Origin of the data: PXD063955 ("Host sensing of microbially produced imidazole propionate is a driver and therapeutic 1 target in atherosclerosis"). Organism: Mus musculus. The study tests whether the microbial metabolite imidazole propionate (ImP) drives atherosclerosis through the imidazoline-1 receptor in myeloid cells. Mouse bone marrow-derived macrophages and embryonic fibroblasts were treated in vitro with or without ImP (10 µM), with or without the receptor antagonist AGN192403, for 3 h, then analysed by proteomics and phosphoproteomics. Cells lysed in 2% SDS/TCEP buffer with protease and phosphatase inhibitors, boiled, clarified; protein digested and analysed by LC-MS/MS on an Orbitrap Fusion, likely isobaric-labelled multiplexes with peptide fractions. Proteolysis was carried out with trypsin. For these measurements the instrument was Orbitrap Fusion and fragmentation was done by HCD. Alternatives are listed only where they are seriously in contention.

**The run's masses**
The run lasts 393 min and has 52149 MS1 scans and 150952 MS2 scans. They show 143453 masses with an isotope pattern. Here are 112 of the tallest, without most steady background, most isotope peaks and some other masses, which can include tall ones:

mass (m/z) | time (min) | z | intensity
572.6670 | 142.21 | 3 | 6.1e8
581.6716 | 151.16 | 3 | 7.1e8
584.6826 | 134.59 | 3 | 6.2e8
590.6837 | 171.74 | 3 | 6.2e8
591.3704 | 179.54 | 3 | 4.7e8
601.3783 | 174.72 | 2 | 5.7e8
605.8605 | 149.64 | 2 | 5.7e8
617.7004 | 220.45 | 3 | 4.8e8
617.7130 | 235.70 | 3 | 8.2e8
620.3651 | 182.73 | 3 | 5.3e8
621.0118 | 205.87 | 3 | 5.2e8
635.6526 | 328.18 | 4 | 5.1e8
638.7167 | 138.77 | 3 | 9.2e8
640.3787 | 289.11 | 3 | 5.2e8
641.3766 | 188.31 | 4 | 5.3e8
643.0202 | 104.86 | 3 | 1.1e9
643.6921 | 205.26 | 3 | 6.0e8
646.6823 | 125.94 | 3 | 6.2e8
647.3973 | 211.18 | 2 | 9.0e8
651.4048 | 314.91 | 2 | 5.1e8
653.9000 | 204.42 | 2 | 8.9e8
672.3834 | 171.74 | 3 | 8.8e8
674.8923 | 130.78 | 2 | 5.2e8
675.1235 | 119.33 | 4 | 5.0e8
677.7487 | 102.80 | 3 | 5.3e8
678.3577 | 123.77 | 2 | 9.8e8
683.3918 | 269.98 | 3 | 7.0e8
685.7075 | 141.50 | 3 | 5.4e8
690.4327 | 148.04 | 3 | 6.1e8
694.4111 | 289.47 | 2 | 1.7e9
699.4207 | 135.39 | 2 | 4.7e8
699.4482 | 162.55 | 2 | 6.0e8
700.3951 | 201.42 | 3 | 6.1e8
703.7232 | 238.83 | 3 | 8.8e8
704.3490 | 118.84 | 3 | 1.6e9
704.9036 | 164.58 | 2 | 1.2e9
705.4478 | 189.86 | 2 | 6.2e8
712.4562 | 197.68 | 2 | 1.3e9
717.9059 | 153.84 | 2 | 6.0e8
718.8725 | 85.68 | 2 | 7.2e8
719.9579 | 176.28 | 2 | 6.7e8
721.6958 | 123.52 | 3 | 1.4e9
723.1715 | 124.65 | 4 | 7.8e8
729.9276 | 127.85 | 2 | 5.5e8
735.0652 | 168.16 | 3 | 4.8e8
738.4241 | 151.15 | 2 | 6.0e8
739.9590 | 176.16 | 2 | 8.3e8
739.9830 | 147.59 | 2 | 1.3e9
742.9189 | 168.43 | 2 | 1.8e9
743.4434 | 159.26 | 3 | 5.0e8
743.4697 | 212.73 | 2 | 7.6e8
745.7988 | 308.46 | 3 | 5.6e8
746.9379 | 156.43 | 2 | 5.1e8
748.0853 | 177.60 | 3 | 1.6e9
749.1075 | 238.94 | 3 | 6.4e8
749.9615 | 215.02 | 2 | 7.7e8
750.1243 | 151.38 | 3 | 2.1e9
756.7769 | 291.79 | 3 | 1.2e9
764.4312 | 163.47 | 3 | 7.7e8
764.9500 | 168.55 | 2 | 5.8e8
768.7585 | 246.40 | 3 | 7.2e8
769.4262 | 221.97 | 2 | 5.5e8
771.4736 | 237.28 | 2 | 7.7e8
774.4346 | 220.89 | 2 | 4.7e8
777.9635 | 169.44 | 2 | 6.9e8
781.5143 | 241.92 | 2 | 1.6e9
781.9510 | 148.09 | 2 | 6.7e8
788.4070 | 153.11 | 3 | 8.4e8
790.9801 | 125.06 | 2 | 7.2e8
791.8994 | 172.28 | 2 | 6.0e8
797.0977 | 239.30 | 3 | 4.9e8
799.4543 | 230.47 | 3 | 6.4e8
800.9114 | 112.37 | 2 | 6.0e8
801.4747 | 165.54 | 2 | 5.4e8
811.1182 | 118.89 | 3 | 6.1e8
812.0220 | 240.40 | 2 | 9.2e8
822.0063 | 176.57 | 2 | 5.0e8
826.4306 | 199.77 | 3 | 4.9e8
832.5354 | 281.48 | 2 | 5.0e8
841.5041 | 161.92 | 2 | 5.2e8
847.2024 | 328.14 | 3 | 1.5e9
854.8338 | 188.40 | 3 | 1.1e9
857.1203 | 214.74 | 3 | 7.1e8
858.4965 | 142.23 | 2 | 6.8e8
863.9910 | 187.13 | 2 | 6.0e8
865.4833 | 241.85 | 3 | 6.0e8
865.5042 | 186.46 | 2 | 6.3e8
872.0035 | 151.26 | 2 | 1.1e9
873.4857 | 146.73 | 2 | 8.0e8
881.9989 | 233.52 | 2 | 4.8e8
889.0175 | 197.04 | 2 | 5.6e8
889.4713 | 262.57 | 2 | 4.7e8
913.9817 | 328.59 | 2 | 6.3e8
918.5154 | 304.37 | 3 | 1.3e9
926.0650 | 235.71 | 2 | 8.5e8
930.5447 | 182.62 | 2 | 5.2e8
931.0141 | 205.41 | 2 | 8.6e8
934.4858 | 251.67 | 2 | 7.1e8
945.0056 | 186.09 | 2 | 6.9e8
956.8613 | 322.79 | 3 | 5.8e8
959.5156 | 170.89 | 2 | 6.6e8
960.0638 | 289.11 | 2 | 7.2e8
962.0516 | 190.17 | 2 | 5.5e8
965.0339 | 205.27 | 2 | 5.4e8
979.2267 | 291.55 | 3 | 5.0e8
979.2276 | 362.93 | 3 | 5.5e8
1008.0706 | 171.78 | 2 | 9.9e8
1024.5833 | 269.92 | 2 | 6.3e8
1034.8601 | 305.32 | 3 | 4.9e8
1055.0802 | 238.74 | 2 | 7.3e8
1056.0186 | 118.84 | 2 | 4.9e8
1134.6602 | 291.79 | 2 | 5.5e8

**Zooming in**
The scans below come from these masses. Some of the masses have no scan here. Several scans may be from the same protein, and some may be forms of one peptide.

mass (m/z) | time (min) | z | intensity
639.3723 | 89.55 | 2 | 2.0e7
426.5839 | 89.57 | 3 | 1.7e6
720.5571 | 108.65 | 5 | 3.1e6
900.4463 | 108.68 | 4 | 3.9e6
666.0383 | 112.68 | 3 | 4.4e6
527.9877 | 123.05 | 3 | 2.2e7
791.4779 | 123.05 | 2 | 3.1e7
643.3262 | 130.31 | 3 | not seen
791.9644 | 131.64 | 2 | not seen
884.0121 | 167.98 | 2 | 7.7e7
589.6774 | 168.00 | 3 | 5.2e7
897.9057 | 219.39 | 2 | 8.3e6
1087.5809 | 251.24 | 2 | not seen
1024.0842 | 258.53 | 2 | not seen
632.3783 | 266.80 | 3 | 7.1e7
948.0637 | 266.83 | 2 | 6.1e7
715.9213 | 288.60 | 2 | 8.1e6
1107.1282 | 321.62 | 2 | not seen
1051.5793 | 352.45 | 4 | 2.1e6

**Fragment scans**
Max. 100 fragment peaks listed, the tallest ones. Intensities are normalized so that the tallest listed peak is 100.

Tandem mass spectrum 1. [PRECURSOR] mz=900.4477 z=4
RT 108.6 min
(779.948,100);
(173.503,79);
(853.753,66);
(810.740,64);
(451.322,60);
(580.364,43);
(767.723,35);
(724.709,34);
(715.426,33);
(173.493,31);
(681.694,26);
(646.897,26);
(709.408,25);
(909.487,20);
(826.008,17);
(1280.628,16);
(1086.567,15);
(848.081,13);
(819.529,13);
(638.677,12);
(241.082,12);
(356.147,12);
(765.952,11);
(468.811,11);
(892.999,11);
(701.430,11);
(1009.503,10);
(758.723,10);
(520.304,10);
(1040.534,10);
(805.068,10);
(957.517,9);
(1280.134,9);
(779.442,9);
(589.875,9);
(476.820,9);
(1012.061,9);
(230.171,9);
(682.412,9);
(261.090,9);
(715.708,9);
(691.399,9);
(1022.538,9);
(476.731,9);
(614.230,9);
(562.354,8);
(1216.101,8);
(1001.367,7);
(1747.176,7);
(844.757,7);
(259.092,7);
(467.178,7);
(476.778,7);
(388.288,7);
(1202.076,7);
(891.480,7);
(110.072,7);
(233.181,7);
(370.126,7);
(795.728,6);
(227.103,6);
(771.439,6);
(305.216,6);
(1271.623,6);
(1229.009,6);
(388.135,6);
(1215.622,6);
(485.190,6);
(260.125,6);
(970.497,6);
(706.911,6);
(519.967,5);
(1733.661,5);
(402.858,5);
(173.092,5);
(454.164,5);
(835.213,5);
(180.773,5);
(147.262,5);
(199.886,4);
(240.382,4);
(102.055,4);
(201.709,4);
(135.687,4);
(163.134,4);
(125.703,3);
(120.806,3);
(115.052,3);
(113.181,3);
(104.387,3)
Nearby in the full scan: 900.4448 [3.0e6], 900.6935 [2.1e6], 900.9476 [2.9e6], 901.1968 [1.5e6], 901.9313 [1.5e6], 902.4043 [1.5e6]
Annotated peaks:
ion	m/z
y1 +K(+304.21)	451.322
y2 +E	580.364
y3 +E	709.408
y5 +EA	909.487
y6 +M	1040.534
b3^2 +(+304.21)-K(+304.21)AQ	468.811
b5^2 +LE	589.875
b6^2 +N	646.897
b7^2 +H	715.426
b8^2 +E	779.948
b8^3	520.304
b10^2 +PE	892.999
b11^2 +E	957.517
b11^3	638.677
b12^3 +E	681.694
b13^2 +E	1086.567
b13^3	724.709
b14^3 +E	767.723
b15^3 +E	810.740
b16^2 +E	1280.134
b16^3	853.753
y2-H2O	562.354
y3-H2O	691.399
y5-H2O	891.480
b7-NH3^2	706.911
b8-NH3^2	771.439
b16-NH3^2	1271.623
internal EP	227.103
internal EE-H2O	241.082
internal EE	259.092
internal EM	261.090
internal EPE	356.147
internal EEE-H2O	370.126
internal EEE	388.135
internal EPEE	485.190
internal PEEEE	614.230
Imm-E	102.055
Imm-H	110.072
intact tag	305.216
b16^2 iso1	1280.628
Candidate peptides: {"(+304.21)-K(+304.21)AQLENHEPEEEEEEEMEAEEK(+304.21)": "firm"}

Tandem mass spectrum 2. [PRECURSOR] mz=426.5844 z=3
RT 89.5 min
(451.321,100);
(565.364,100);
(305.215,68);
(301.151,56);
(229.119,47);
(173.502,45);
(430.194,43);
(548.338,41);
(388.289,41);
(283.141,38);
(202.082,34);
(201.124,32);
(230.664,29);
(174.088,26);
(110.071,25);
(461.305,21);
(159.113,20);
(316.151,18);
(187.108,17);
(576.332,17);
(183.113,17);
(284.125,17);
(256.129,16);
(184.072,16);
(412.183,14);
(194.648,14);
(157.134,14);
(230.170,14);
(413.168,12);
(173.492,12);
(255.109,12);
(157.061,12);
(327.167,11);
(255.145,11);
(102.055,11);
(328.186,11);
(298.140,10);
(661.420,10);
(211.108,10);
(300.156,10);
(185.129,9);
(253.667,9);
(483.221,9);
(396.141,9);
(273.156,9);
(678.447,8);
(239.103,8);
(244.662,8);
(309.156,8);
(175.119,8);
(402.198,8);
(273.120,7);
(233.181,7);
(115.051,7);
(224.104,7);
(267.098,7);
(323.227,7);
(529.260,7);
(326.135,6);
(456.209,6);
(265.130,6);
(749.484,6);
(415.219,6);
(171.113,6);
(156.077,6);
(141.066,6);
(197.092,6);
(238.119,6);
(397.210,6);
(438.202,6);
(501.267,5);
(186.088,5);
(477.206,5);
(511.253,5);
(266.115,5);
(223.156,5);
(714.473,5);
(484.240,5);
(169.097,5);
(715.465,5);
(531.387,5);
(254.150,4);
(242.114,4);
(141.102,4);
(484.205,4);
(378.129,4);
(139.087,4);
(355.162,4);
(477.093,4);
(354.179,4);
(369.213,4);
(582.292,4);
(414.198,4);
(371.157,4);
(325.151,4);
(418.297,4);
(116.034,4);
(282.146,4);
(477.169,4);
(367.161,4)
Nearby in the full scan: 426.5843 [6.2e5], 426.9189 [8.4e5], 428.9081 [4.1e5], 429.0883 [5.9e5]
Annotated peaks:
ion	m/z
y1 +K(+304.21)	451.321
y2 +N	565.364
y3 +L	678.447
y4 +A	749.484
b2 +NS	202.082
b3 +V	301.151
b4 +E	430.194
b5 +V	529.260
y2-NH3	548.338
y3-NH3	661.420
b2-H2O	184.072
b3-H2O	283.141
b3-NH3	284.125
b4-H2O	412.183
b4-NH3	413.168
b5-H2O	511.253
b6-H2O	582.292
a2	174.088
a3	273.156
a4	402.198
a5	501.267
internal EVA-H2O	282.146
internal SVE-H2O	298.140
internal EVA	300.156
internal SVE	316.151
internal VEV	328.186
internal SVEV	415.219
Imm-E	102.055
intact tag	305.215
Candidate peptides: {"NSVEVALNK(+304.21)": "firm"}

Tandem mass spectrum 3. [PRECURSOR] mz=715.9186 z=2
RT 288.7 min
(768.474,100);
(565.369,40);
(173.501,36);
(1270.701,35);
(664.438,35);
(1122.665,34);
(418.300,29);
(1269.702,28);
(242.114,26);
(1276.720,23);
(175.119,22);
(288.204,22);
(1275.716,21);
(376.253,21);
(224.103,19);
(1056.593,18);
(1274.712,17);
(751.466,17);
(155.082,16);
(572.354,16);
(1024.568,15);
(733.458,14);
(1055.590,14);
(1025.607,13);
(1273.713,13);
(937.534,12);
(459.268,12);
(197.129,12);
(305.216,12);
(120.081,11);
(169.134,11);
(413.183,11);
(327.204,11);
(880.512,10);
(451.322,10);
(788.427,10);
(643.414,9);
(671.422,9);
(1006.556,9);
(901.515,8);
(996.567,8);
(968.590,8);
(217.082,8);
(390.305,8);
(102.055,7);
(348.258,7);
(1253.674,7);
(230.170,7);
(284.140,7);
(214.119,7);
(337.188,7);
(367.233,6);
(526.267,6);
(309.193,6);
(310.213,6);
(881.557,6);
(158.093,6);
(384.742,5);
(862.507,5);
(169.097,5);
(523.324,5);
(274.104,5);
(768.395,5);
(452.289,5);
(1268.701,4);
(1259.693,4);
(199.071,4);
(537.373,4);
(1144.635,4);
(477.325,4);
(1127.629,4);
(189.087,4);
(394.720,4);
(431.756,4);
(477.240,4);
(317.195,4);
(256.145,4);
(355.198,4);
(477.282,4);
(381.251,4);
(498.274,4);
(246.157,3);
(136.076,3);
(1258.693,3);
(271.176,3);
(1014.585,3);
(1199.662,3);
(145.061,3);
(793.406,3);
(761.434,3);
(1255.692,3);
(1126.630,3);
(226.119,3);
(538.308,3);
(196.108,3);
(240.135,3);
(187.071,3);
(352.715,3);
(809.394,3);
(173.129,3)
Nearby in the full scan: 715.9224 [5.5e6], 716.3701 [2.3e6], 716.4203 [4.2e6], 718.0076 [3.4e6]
Annotated peaks:
ion	m/z
y1 +R	175.119
y2 +L	288.204
y5 +LLE	643.414
y8 +PWE	1055.590
b1 +(+304.21)-A	376.253
b4 +PWE	788.427
b5 +L	901.515
y1-NH3	158.093
y2-NH3	271.176
a1	348.258
Imm-E	102.055
intact tag	305.216
y8 iso1	1056.593
Candidate peptides: {"(+304.21)-APWELLELR": "good"}
Probable co-eluting peptide: (+304.21)-LFVSEGSPGSLPVLAAAAR, charge 3, m/z 716.08; its peaks: y2 246.157, y3 317.195, y5 459.268, b2 565.369, y6 572.354, b3 664.438, y7 671.422, b4 751.466, y8 768.474, b5 880.512, y9 881.557, b6 937.534, y10 968.590, b7 1024.568, y11 1025.607, y12 1122.665

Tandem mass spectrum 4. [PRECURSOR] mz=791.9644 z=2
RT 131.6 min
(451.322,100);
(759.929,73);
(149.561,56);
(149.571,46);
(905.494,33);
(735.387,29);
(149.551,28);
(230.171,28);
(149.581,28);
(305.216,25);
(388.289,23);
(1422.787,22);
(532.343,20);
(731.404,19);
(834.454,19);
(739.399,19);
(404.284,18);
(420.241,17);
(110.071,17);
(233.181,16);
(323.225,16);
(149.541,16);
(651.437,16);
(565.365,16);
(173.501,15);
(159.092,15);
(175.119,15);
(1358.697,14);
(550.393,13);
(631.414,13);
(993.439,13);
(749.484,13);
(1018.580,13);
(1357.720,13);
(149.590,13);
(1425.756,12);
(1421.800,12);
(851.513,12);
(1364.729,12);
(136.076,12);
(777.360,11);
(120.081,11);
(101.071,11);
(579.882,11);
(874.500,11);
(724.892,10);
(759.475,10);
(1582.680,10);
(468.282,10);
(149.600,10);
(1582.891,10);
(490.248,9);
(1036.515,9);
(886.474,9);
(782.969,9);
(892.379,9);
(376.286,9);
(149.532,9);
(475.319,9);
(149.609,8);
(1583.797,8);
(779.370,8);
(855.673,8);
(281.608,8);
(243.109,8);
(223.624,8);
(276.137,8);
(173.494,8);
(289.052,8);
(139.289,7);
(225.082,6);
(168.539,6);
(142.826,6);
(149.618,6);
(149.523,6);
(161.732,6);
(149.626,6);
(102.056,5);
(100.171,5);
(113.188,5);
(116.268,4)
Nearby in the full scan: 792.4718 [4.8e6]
Compared with scan 2, the neutral mass is about 305.18 Da heavier. The peaks in common include scan 2's y1, y2 and y4. Shifted by that mass: that scan's b4 to 735.387, b5 to 834.454.
Annotated peaks:
ion	m/z
y1 +K(+304.21)	451.322
y2 +N	565.365
y4 +AL	749.484
b1 +(+304.21)-N(+0.98)	420.241
b4 +SVE	735.387
b5 +V	834.454
b6 +A	905.494
b7 +L	1018.580
b2-NH3	490.248
parent-H2O^2	782.969
Imm-E	102.056
intact tag	305.216
Candidate peptides: {"(+304.21)-N(+0.98)SVEVALNK(+304.21)": "firm"}

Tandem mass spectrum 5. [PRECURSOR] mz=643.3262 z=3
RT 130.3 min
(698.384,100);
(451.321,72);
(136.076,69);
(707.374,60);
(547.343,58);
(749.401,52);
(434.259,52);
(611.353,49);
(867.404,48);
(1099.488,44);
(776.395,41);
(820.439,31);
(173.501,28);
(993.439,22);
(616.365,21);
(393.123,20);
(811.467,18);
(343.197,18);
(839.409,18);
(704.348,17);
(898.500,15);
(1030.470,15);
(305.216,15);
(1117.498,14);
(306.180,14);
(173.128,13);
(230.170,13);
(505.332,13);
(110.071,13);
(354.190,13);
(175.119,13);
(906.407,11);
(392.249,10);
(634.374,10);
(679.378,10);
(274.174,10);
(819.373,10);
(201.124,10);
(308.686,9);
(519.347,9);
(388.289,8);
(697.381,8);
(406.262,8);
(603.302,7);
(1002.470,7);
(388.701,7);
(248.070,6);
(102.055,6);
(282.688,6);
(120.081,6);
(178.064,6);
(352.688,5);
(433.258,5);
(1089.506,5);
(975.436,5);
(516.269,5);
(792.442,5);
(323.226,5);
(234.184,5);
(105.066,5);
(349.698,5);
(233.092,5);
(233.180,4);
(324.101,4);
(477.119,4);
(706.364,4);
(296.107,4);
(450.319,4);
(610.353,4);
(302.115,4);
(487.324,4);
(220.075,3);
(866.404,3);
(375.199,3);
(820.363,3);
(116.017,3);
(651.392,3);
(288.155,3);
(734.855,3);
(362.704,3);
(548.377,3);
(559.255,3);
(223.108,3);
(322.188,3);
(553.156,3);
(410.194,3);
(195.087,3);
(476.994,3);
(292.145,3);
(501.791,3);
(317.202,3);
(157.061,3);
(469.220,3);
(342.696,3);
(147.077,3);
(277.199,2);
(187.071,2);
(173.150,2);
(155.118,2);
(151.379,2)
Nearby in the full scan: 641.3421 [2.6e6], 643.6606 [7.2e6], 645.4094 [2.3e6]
Annotated peaks:
ion	m/z
y1 +K(+304.21)	451.321
y2 +C(+57.02)	611.353
y2^2	306.180
y3 +S	698.384
y3^2	349.698
y4 +I	811.467
y5 +S	898.500
b1 +(+304.21)-E	434.259
b2 +I	547.343
b3 +C(+57.02)	707.374
b4 +C(+57.02)	867.404
b5 +Y	1030.470
b6 +S	1117.498
b6-H2O	1099.488
a1	406.262
a2	519.347
a3	679.378
a4	839.409
a5	1002.470
a6	1089.506
internal SI-CO	173.128
internal SI	201.124
internal SC(+57.02)-CO	220.075
internal SC(+57.02)	248.070
internal SIS	288.155
internal C(+57.02)Y-CO	296.107
internal C(+57.02)Y	324.101
Imm-E	102.055
Imm-Y	136.076
intact tag	305.216
Candidate peptides: {"(+304.21)-EIC(+57.02)C(+57.02)YSISC(+57.02)K(+304.21)": "firm"}
Probable co-eluting peptide: (+304.21)-SLEDALSSDTSGHFR, charge 3, m/z 642.66; its peaks: y1 175.119, y2 322.188, b2 505.332, y4 516.269, y5 603.302, b3 634.374, y6 704.348, b4 749.401, y7 819.373, b5 820.439, y8 906.407, y9 993.439

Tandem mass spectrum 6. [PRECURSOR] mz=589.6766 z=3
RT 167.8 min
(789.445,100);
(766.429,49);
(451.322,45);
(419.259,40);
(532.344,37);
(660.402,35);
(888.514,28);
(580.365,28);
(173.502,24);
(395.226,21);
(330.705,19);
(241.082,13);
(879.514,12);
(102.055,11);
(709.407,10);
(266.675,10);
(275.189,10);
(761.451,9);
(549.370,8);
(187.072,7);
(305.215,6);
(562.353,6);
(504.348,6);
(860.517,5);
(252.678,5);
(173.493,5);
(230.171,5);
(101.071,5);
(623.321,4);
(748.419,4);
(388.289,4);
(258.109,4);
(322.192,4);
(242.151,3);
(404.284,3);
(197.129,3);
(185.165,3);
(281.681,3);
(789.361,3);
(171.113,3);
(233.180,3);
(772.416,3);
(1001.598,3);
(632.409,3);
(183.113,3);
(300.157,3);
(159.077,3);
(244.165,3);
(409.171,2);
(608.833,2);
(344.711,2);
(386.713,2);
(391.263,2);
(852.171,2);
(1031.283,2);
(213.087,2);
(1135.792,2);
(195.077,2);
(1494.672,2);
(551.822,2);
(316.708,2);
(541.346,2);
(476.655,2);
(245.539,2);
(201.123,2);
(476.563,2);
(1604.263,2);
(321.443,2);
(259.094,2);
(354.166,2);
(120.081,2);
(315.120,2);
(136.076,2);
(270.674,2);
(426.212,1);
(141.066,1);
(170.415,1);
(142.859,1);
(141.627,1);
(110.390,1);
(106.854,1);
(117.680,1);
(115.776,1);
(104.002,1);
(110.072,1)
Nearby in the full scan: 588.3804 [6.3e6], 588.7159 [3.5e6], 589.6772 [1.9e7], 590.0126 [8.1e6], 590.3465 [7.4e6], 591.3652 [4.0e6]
Annotated peaks:
ion	m/z
y1 +K(+304.21)	451.322
y2 +E	580.365
y3 +E	709.407
y4 +G	766.429
y5 +L	879.514
b1 +(+304.21)-N	419.259
b2 +L	532.344
b3 +Q	660.402
b4 +E	789.445
b5 +V	888.514
b6 +L	1001.598
y2-H2O	562.353
y2-H2O^2	281.681
y4-H2O	748.419
b4-NH3	772.416
a1	391.263
a2	504.348
a3	632.409
a4	761.451
a5	860.517
internal GE-CO	159.077
internal LG	171.113
internal GE	187.072
internal EE-H2O	241.082
internal LQ	242.151
internal QE	258.109
internal EE	259.094
internal LGE	300.157
Imm-Q	101.071
Imm-E	102.055
intact tag	305.215
Candidate peptides: {"(+304.21)-NLQEVLGEEK(+304.21)": "firm"}

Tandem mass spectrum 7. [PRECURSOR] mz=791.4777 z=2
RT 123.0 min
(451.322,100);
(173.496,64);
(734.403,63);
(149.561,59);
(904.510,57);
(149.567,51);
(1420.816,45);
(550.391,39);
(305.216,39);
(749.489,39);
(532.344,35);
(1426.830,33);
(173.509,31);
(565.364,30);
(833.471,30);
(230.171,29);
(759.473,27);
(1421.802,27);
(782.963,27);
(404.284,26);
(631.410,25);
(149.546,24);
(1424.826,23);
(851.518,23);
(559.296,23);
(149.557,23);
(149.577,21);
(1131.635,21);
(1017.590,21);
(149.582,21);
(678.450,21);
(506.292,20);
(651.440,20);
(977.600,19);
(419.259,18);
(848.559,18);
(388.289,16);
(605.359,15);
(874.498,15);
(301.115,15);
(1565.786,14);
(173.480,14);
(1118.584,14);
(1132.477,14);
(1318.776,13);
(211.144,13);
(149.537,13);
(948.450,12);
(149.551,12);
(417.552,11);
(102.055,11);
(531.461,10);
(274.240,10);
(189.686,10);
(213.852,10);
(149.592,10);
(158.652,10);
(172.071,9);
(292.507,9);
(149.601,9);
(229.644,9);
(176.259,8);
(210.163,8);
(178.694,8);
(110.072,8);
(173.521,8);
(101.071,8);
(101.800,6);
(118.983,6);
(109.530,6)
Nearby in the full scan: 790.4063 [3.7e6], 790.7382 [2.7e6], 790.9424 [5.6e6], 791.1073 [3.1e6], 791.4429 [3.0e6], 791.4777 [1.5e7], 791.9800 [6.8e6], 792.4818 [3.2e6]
Against scan 2, this peptide measures about 304.21 Da heavier. The peaks in common include scan 2's y1, y2, y3 and y4. Shifted by that mass: scan 2's b2 to 506.292, b3 to 605.359, b4 to 734.403, b5 to 833.471.
Annotated peaks:
ion	m/z
y1 +K(+304.21)	451.322
y2 +N	565.364
y3 +L	678.450
y4 +A	749.489
y5 +V	848.559
y6 +E	977.600
b1 +(+304.21)-N	419.259
b2 +S	506.292
b3 +V	605.359
b4 +E	734.403
b5 +V	833.471
b6 +A	904.510
b7 +L	1017.590
b8 +N	1131.635
parent-NH3^2	782.963
Imm-E	102.055
intact tag	305.216
Candidate peptides: {"(+304.21)-NSVEVALNK(+304.21)": "firm"}
Probable co-eluting peptide: (+304.21)-VQVQDNEGC(+57.02)SVEATVK(+304.21), charge 3, m/z 791.09; its peaks: b2 532.344, y2 550.391, b3 631.410, y3 651.440, b4 759.473, y5 851.518, b5 874.498

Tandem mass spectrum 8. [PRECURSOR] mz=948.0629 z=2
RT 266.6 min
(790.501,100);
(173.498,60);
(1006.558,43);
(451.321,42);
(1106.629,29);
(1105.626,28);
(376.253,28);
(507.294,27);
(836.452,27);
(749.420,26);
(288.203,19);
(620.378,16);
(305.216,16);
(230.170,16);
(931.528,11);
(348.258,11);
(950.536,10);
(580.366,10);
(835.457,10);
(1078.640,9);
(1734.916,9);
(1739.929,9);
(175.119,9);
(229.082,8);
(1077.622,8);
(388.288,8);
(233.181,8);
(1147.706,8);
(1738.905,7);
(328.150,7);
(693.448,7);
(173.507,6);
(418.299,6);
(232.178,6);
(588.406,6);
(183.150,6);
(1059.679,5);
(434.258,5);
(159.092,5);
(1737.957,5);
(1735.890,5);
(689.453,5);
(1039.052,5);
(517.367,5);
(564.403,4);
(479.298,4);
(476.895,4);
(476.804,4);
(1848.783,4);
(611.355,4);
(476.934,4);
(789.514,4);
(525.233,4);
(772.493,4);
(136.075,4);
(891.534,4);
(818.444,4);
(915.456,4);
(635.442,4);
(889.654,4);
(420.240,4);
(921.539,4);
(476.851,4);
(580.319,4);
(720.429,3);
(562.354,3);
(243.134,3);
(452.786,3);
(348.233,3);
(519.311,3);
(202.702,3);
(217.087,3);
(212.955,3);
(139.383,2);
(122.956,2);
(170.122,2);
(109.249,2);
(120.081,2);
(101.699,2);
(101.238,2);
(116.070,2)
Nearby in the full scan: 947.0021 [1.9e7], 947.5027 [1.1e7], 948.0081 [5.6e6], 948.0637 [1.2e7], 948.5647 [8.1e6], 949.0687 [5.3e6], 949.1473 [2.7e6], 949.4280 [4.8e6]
Annotated peaks:
ion	m/z
y1 +K(+304.21)	451.321
y2 +E	580.366
y3 +L	693.448
y4 +P	790.501
y7 +IGV	1059.679
b1 +(+304.21)-A	376.253
b2 +M	507.294
b3 +L	620.378
b4 +E	749.420
b5 +S	836.452
b7 +IG	1006.558
b8 +V	1105.626
y2-H2O	562.354
y4-H2O	772.493
b5-H2O	818.444
b6-H2O	931.528
a1	348.258
a2	479.298
internal LE	243.134
intact tag	305.216
b8 iso1	1106.629
Candidate peptides: {"(+304.21)-AMLESIGVPLEK(+304.21)": "firm"}

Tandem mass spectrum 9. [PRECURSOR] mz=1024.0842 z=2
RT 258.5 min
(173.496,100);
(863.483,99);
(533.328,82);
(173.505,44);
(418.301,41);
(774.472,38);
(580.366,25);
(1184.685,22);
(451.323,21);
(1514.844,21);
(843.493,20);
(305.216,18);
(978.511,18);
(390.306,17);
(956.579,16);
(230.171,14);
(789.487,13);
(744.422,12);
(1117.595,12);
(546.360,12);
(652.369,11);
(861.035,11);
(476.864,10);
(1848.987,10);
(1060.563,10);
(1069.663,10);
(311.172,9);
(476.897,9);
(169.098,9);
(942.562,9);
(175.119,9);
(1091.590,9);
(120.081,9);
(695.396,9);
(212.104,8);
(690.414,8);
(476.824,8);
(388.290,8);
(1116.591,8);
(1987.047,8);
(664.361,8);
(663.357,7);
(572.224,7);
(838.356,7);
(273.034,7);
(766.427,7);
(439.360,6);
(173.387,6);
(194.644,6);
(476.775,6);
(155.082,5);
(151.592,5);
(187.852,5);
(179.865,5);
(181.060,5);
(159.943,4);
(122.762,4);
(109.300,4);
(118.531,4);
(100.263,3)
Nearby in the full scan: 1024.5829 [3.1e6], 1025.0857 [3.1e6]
Annotated peaks:
ion	m/z
y1 +K(+304.21)	451.323
y2 +E	580.366
y3 +D	695.396
y4 +A	766.427
y5 +P	863.483
y6 +D	978.511
y7 +L	1091.590
y11	1514.844
b1 +(+304.21)-I	418.301
b2 +D	533.328
b4 +PN	744.422
b5 +V	843.493
b6 +L	956.579
b7 +L	1069.663
b8 +D	1184.685
a1	390.306
internal PA	169.098
internal PN	212.104
internal PNV	311.172
internal PNVLLD	652.369
intact tag	305.216
Candidate peptides: {"(+304.21)-IDPNVLLDPADEK(+304.21)": "firm"}
Probable co-eluting peptide: (+304.21)-LQVEPAVDTSGVQC(+57.02)YGPGIEGQGVFR, charge 3, m/z 1023.19; its peaks: y1 175.119, b2 546.360, y6 663.357, b4 774.472, b6 942.562, y11 1116.591

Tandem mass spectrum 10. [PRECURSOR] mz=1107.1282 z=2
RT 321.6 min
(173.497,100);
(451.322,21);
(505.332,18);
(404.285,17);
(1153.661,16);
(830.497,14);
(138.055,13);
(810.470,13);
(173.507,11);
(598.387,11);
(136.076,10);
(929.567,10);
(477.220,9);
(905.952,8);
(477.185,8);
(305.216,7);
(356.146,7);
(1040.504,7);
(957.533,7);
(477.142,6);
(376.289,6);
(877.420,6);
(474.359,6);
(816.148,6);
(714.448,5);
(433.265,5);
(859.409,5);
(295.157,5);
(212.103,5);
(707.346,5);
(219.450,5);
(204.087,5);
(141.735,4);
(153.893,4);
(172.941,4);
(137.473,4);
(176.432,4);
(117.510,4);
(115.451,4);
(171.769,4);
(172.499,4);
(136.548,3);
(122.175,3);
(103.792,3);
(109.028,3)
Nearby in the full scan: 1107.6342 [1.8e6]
Annotated peaks:
ion	m/z
y1 +K(+304.21)	451.322
y2 +F	598.387
y4 +PD	810.470
y5 +F	957.533
y7 +PV	1153.661
b1 +(+304.21)-V	404.285
b2 +T	505.332
b5 +PVE	830.497
b6 +V	929.567
a1	376.289
intact tag	305.216
Candidate peptides: {"(+304.21)-VTPVEVMPVFPDFK(+304.21)": "firm"}

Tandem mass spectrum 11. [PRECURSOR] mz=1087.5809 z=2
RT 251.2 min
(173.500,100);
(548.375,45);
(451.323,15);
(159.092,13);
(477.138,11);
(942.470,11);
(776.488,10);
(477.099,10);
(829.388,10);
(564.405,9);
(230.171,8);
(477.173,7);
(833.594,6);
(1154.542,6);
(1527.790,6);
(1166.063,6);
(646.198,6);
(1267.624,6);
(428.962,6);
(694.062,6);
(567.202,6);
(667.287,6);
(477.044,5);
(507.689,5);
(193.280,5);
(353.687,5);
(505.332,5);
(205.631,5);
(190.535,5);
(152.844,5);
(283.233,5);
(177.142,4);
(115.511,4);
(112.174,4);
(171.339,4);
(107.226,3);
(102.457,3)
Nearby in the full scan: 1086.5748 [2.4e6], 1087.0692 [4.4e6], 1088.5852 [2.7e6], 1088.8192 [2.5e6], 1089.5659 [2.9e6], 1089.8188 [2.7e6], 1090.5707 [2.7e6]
Annotated peaks:
ion	m/z
y1 +K(+304.21)	451.323
y2 +P	548.375
b4	829.388
b5 +L	942.470
b7 +PD	1154.542
b8 +I	1267.624
Candidate peptides: {"(+304.21)-YC(+57.02)NSLPDIPFDPK(+304.21)": "firm"}

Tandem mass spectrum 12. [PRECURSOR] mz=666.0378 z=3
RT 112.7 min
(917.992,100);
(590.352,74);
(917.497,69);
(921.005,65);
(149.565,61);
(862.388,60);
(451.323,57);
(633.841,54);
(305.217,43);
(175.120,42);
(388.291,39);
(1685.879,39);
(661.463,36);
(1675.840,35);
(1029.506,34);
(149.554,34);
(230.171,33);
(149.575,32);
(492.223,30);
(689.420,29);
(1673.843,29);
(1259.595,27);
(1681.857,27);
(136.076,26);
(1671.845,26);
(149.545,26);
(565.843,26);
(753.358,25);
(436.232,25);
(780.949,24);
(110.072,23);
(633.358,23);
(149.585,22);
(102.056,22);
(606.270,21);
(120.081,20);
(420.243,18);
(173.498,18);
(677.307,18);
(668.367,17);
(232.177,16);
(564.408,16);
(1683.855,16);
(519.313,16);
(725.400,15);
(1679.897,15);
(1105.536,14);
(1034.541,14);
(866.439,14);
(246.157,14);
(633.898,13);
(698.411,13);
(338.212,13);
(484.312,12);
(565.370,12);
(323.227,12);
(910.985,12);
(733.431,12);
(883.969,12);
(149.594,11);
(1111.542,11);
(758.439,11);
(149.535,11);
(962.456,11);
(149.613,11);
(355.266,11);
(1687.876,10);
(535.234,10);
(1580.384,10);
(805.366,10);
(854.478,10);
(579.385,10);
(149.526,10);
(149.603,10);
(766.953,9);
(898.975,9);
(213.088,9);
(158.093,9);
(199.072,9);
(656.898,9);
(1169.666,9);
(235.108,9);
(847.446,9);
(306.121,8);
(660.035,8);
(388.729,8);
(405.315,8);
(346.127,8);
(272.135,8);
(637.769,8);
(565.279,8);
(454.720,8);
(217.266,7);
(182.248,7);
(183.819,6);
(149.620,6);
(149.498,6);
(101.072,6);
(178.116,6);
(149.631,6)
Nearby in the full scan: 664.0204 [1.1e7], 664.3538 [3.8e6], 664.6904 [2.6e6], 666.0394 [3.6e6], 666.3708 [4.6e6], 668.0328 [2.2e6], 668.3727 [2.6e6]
Annotated peaks:
ion	m/z
y1 +R	175.120
y3 +FN	436.232
y4 +E	565.279
y6 +ST	753.358
y7 +I	866.439
y8 +Y	1029.506
y10 +TE	1259.595
b3^2 +(+304.21)-K(+304.21)TE	484.312
b4^2 +Y	565.843
b8^2	780.949
b9^2 +F	854.478
y1-NH3	158.093
y2-NH3	272.135
b6-H2O^2	656.898
parent-H2O^3	660.035
Imm-E	102.056
Imm-F	120.081
Imm-Y	136.076
intact tag	305.217
Candidate peptides: {"(+304.21)-K(+304.21)TEYISTEFNR": "firm"}
Probable co-eluting peptide: (+304.21)-DVAVSEEVGQAAC(+57.02)EAR, charge 3, m/z 665.66; its peaks: y2 246.157, b2 519.313, y4 535.234, b3 590.352, y5 606.270, y6 677.307, b4 689.420, y7 805.366, y8 862.388, b7 1034.541

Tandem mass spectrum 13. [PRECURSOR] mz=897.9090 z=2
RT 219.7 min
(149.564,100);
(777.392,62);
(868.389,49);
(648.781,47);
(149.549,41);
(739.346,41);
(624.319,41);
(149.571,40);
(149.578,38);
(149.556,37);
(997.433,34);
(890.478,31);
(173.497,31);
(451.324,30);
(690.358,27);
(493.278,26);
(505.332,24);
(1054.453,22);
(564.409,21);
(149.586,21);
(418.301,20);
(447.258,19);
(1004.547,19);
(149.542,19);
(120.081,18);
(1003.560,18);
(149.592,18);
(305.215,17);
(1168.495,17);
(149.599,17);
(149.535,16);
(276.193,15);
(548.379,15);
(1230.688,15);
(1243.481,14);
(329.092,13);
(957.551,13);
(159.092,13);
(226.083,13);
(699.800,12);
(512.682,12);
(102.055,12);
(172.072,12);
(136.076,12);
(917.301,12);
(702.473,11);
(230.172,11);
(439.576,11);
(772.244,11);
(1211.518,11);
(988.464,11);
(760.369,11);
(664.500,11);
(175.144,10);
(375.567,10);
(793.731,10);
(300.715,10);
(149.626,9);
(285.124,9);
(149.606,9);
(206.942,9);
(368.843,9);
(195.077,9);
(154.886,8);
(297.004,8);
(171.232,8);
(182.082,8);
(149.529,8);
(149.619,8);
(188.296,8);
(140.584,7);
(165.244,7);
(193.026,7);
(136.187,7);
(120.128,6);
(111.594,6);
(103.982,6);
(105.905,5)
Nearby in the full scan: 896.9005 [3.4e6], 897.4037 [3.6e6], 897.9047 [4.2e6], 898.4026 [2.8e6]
Annotated peaks:
ion	m/z
y1 +Y	182.082
b2 +(+304.21)-GM	493.278
b3 +M	624.319
b4 +D	739.346
b5 +E	868.389
b6 +E	997.433
b7 +G	1054.453
b8 +N	1168.495
Imm-E	102.055
Imm-F	120.081
Imm-Y	136.076
intact tag	305.215
Candidate peptides: {"(+304.21)-GMMDEEGNQFVAY": "firm"}

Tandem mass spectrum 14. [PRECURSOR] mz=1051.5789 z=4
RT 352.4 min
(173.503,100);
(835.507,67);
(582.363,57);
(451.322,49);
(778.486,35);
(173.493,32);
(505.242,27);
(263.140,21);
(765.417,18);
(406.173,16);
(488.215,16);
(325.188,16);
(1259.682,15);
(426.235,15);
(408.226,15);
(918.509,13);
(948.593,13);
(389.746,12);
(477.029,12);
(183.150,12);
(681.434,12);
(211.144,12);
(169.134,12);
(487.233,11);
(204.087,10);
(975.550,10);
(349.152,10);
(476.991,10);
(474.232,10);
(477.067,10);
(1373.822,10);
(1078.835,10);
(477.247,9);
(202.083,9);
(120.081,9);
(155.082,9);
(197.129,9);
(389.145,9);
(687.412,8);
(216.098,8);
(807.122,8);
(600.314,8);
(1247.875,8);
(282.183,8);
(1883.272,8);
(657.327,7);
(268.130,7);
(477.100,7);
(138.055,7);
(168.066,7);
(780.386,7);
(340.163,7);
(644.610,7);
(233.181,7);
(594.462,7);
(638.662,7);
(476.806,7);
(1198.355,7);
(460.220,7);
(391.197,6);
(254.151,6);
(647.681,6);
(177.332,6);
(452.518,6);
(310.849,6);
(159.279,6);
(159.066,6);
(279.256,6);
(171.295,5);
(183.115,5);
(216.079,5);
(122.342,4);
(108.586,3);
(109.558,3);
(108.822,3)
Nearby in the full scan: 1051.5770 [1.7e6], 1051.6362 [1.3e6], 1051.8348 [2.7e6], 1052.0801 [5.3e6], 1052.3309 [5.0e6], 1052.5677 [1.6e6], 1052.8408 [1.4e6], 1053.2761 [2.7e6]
Annotated peaks:
ion	m/z
y1 +K(+304.21)	451.322
y2 +M	582.363
y3 +V	681.434
y4 +P	778.486
y4^2	389.746
y5 +G	835.507
y6 +L	948.593
y10	1373.822
y10^2	687.412
b2 +NS	202.083
b3 +F	349.152
b4 +G	406.173
b5 +V	505.242
b4-NH3	389.145
b5-H2O	487.233
b5-NH3	488.215
b6-H2O	600.314
a5	477.247
internal GPV	254.151
internal PLA	282.183
internal PLN	325.188
internal PNQ	340.163
internal SFGV	391.197
internal PLNT	426.235
Imm-F	120.081
Candidate peptides: {"NSFGVIPSTPLAIHTPLMPNQSIDVSLPLNTLGPVMK(+304.21)": "good"}

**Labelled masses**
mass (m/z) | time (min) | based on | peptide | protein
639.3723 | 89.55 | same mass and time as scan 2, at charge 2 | NSVEVALNK(+304.21) | Yars1
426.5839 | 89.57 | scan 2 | NSVEVALNK(+304.21) | Yars1
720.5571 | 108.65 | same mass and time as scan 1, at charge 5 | (+304.21)-K(+304.21)AQLENHEPEEEEEEEMEAEEK(+304.21) | Paf1
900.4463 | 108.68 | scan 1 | (+304.21)-K(+304.21)AQLENHEPEEEEEEEMEAEEK(+304.21) | Paf1
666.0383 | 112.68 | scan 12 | (+304.21)-K(+304.21)TEYISTEFNR | Paf1
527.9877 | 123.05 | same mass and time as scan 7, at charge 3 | (+304.21)-NSVEVALNK(+304.21) | Yars1
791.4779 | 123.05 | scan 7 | (+304.21)-NSVEVALNK(+304.21) | Yars1
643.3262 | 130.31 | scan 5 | (+304.21)-EIC(+57.02)C(+57.02)YSISC(+57.02)K(+304.21) | Arl8a (or a close relative)
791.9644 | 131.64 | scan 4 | (+304.21)-N(+0.98)SVEVALNK(+304.21) | Yars1
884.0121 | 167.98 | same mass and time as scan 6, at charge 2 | (+304.21)-NLQEVLGEEK(+304.21) | Yars1
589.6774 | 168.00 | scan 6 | (+304.21)-NLQEVLGEEK(+304.21) | Yars1
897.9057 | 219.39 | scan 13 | (+304.21)-GMMDEEGNQFVAY | Paf1
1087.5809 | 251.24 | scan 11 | (+304.21)-YC(+57.02)NSLPDIPFDPK(+304.21) | Paf1
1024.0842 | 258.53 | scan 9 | (+304.21)-IDPNVLLDPADEK(+304.21) | Paf1
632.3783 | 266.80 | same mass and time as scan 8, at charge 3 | (+304.21)-AMLESIGVPLEK(+304.21) | Yars1
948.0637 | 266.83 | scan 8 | (+304.21)-AMLESIGVPLEK(+304.21) | Yars1
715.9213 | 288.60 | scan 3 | (+304.21)-APWELLELR | Yars1
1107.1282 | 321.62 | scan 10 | (+304.21)-VTPVEVMPVFPDFK(+304.21) | Paf1
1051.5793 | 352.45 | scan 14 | NSFGVIPSTPLAIHTPLMPNQSIDVSLPLNTLGPVMK(+304.21) | Ap2b1

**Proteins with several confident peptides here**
- Scans 1, 9, 10, 11, 12 and 13: 6 peptides of RNA polymerase II-associated factor 1 homolog (Paf1, Q8K2T8). These scans cover residues 35-47, 94-106, 133-143, 199-212, 248-260 and 368-389 of its 535 residues.
- Scans 2, 3, 4, 6, 7 and 8: 4 peptides of Tyrosine--tRNA ligase, cytoplasmic (Yars1, Q91WQ3). These scans cover residues 17-26, 85-93, 103-114 and 311-319 of its 528 residues.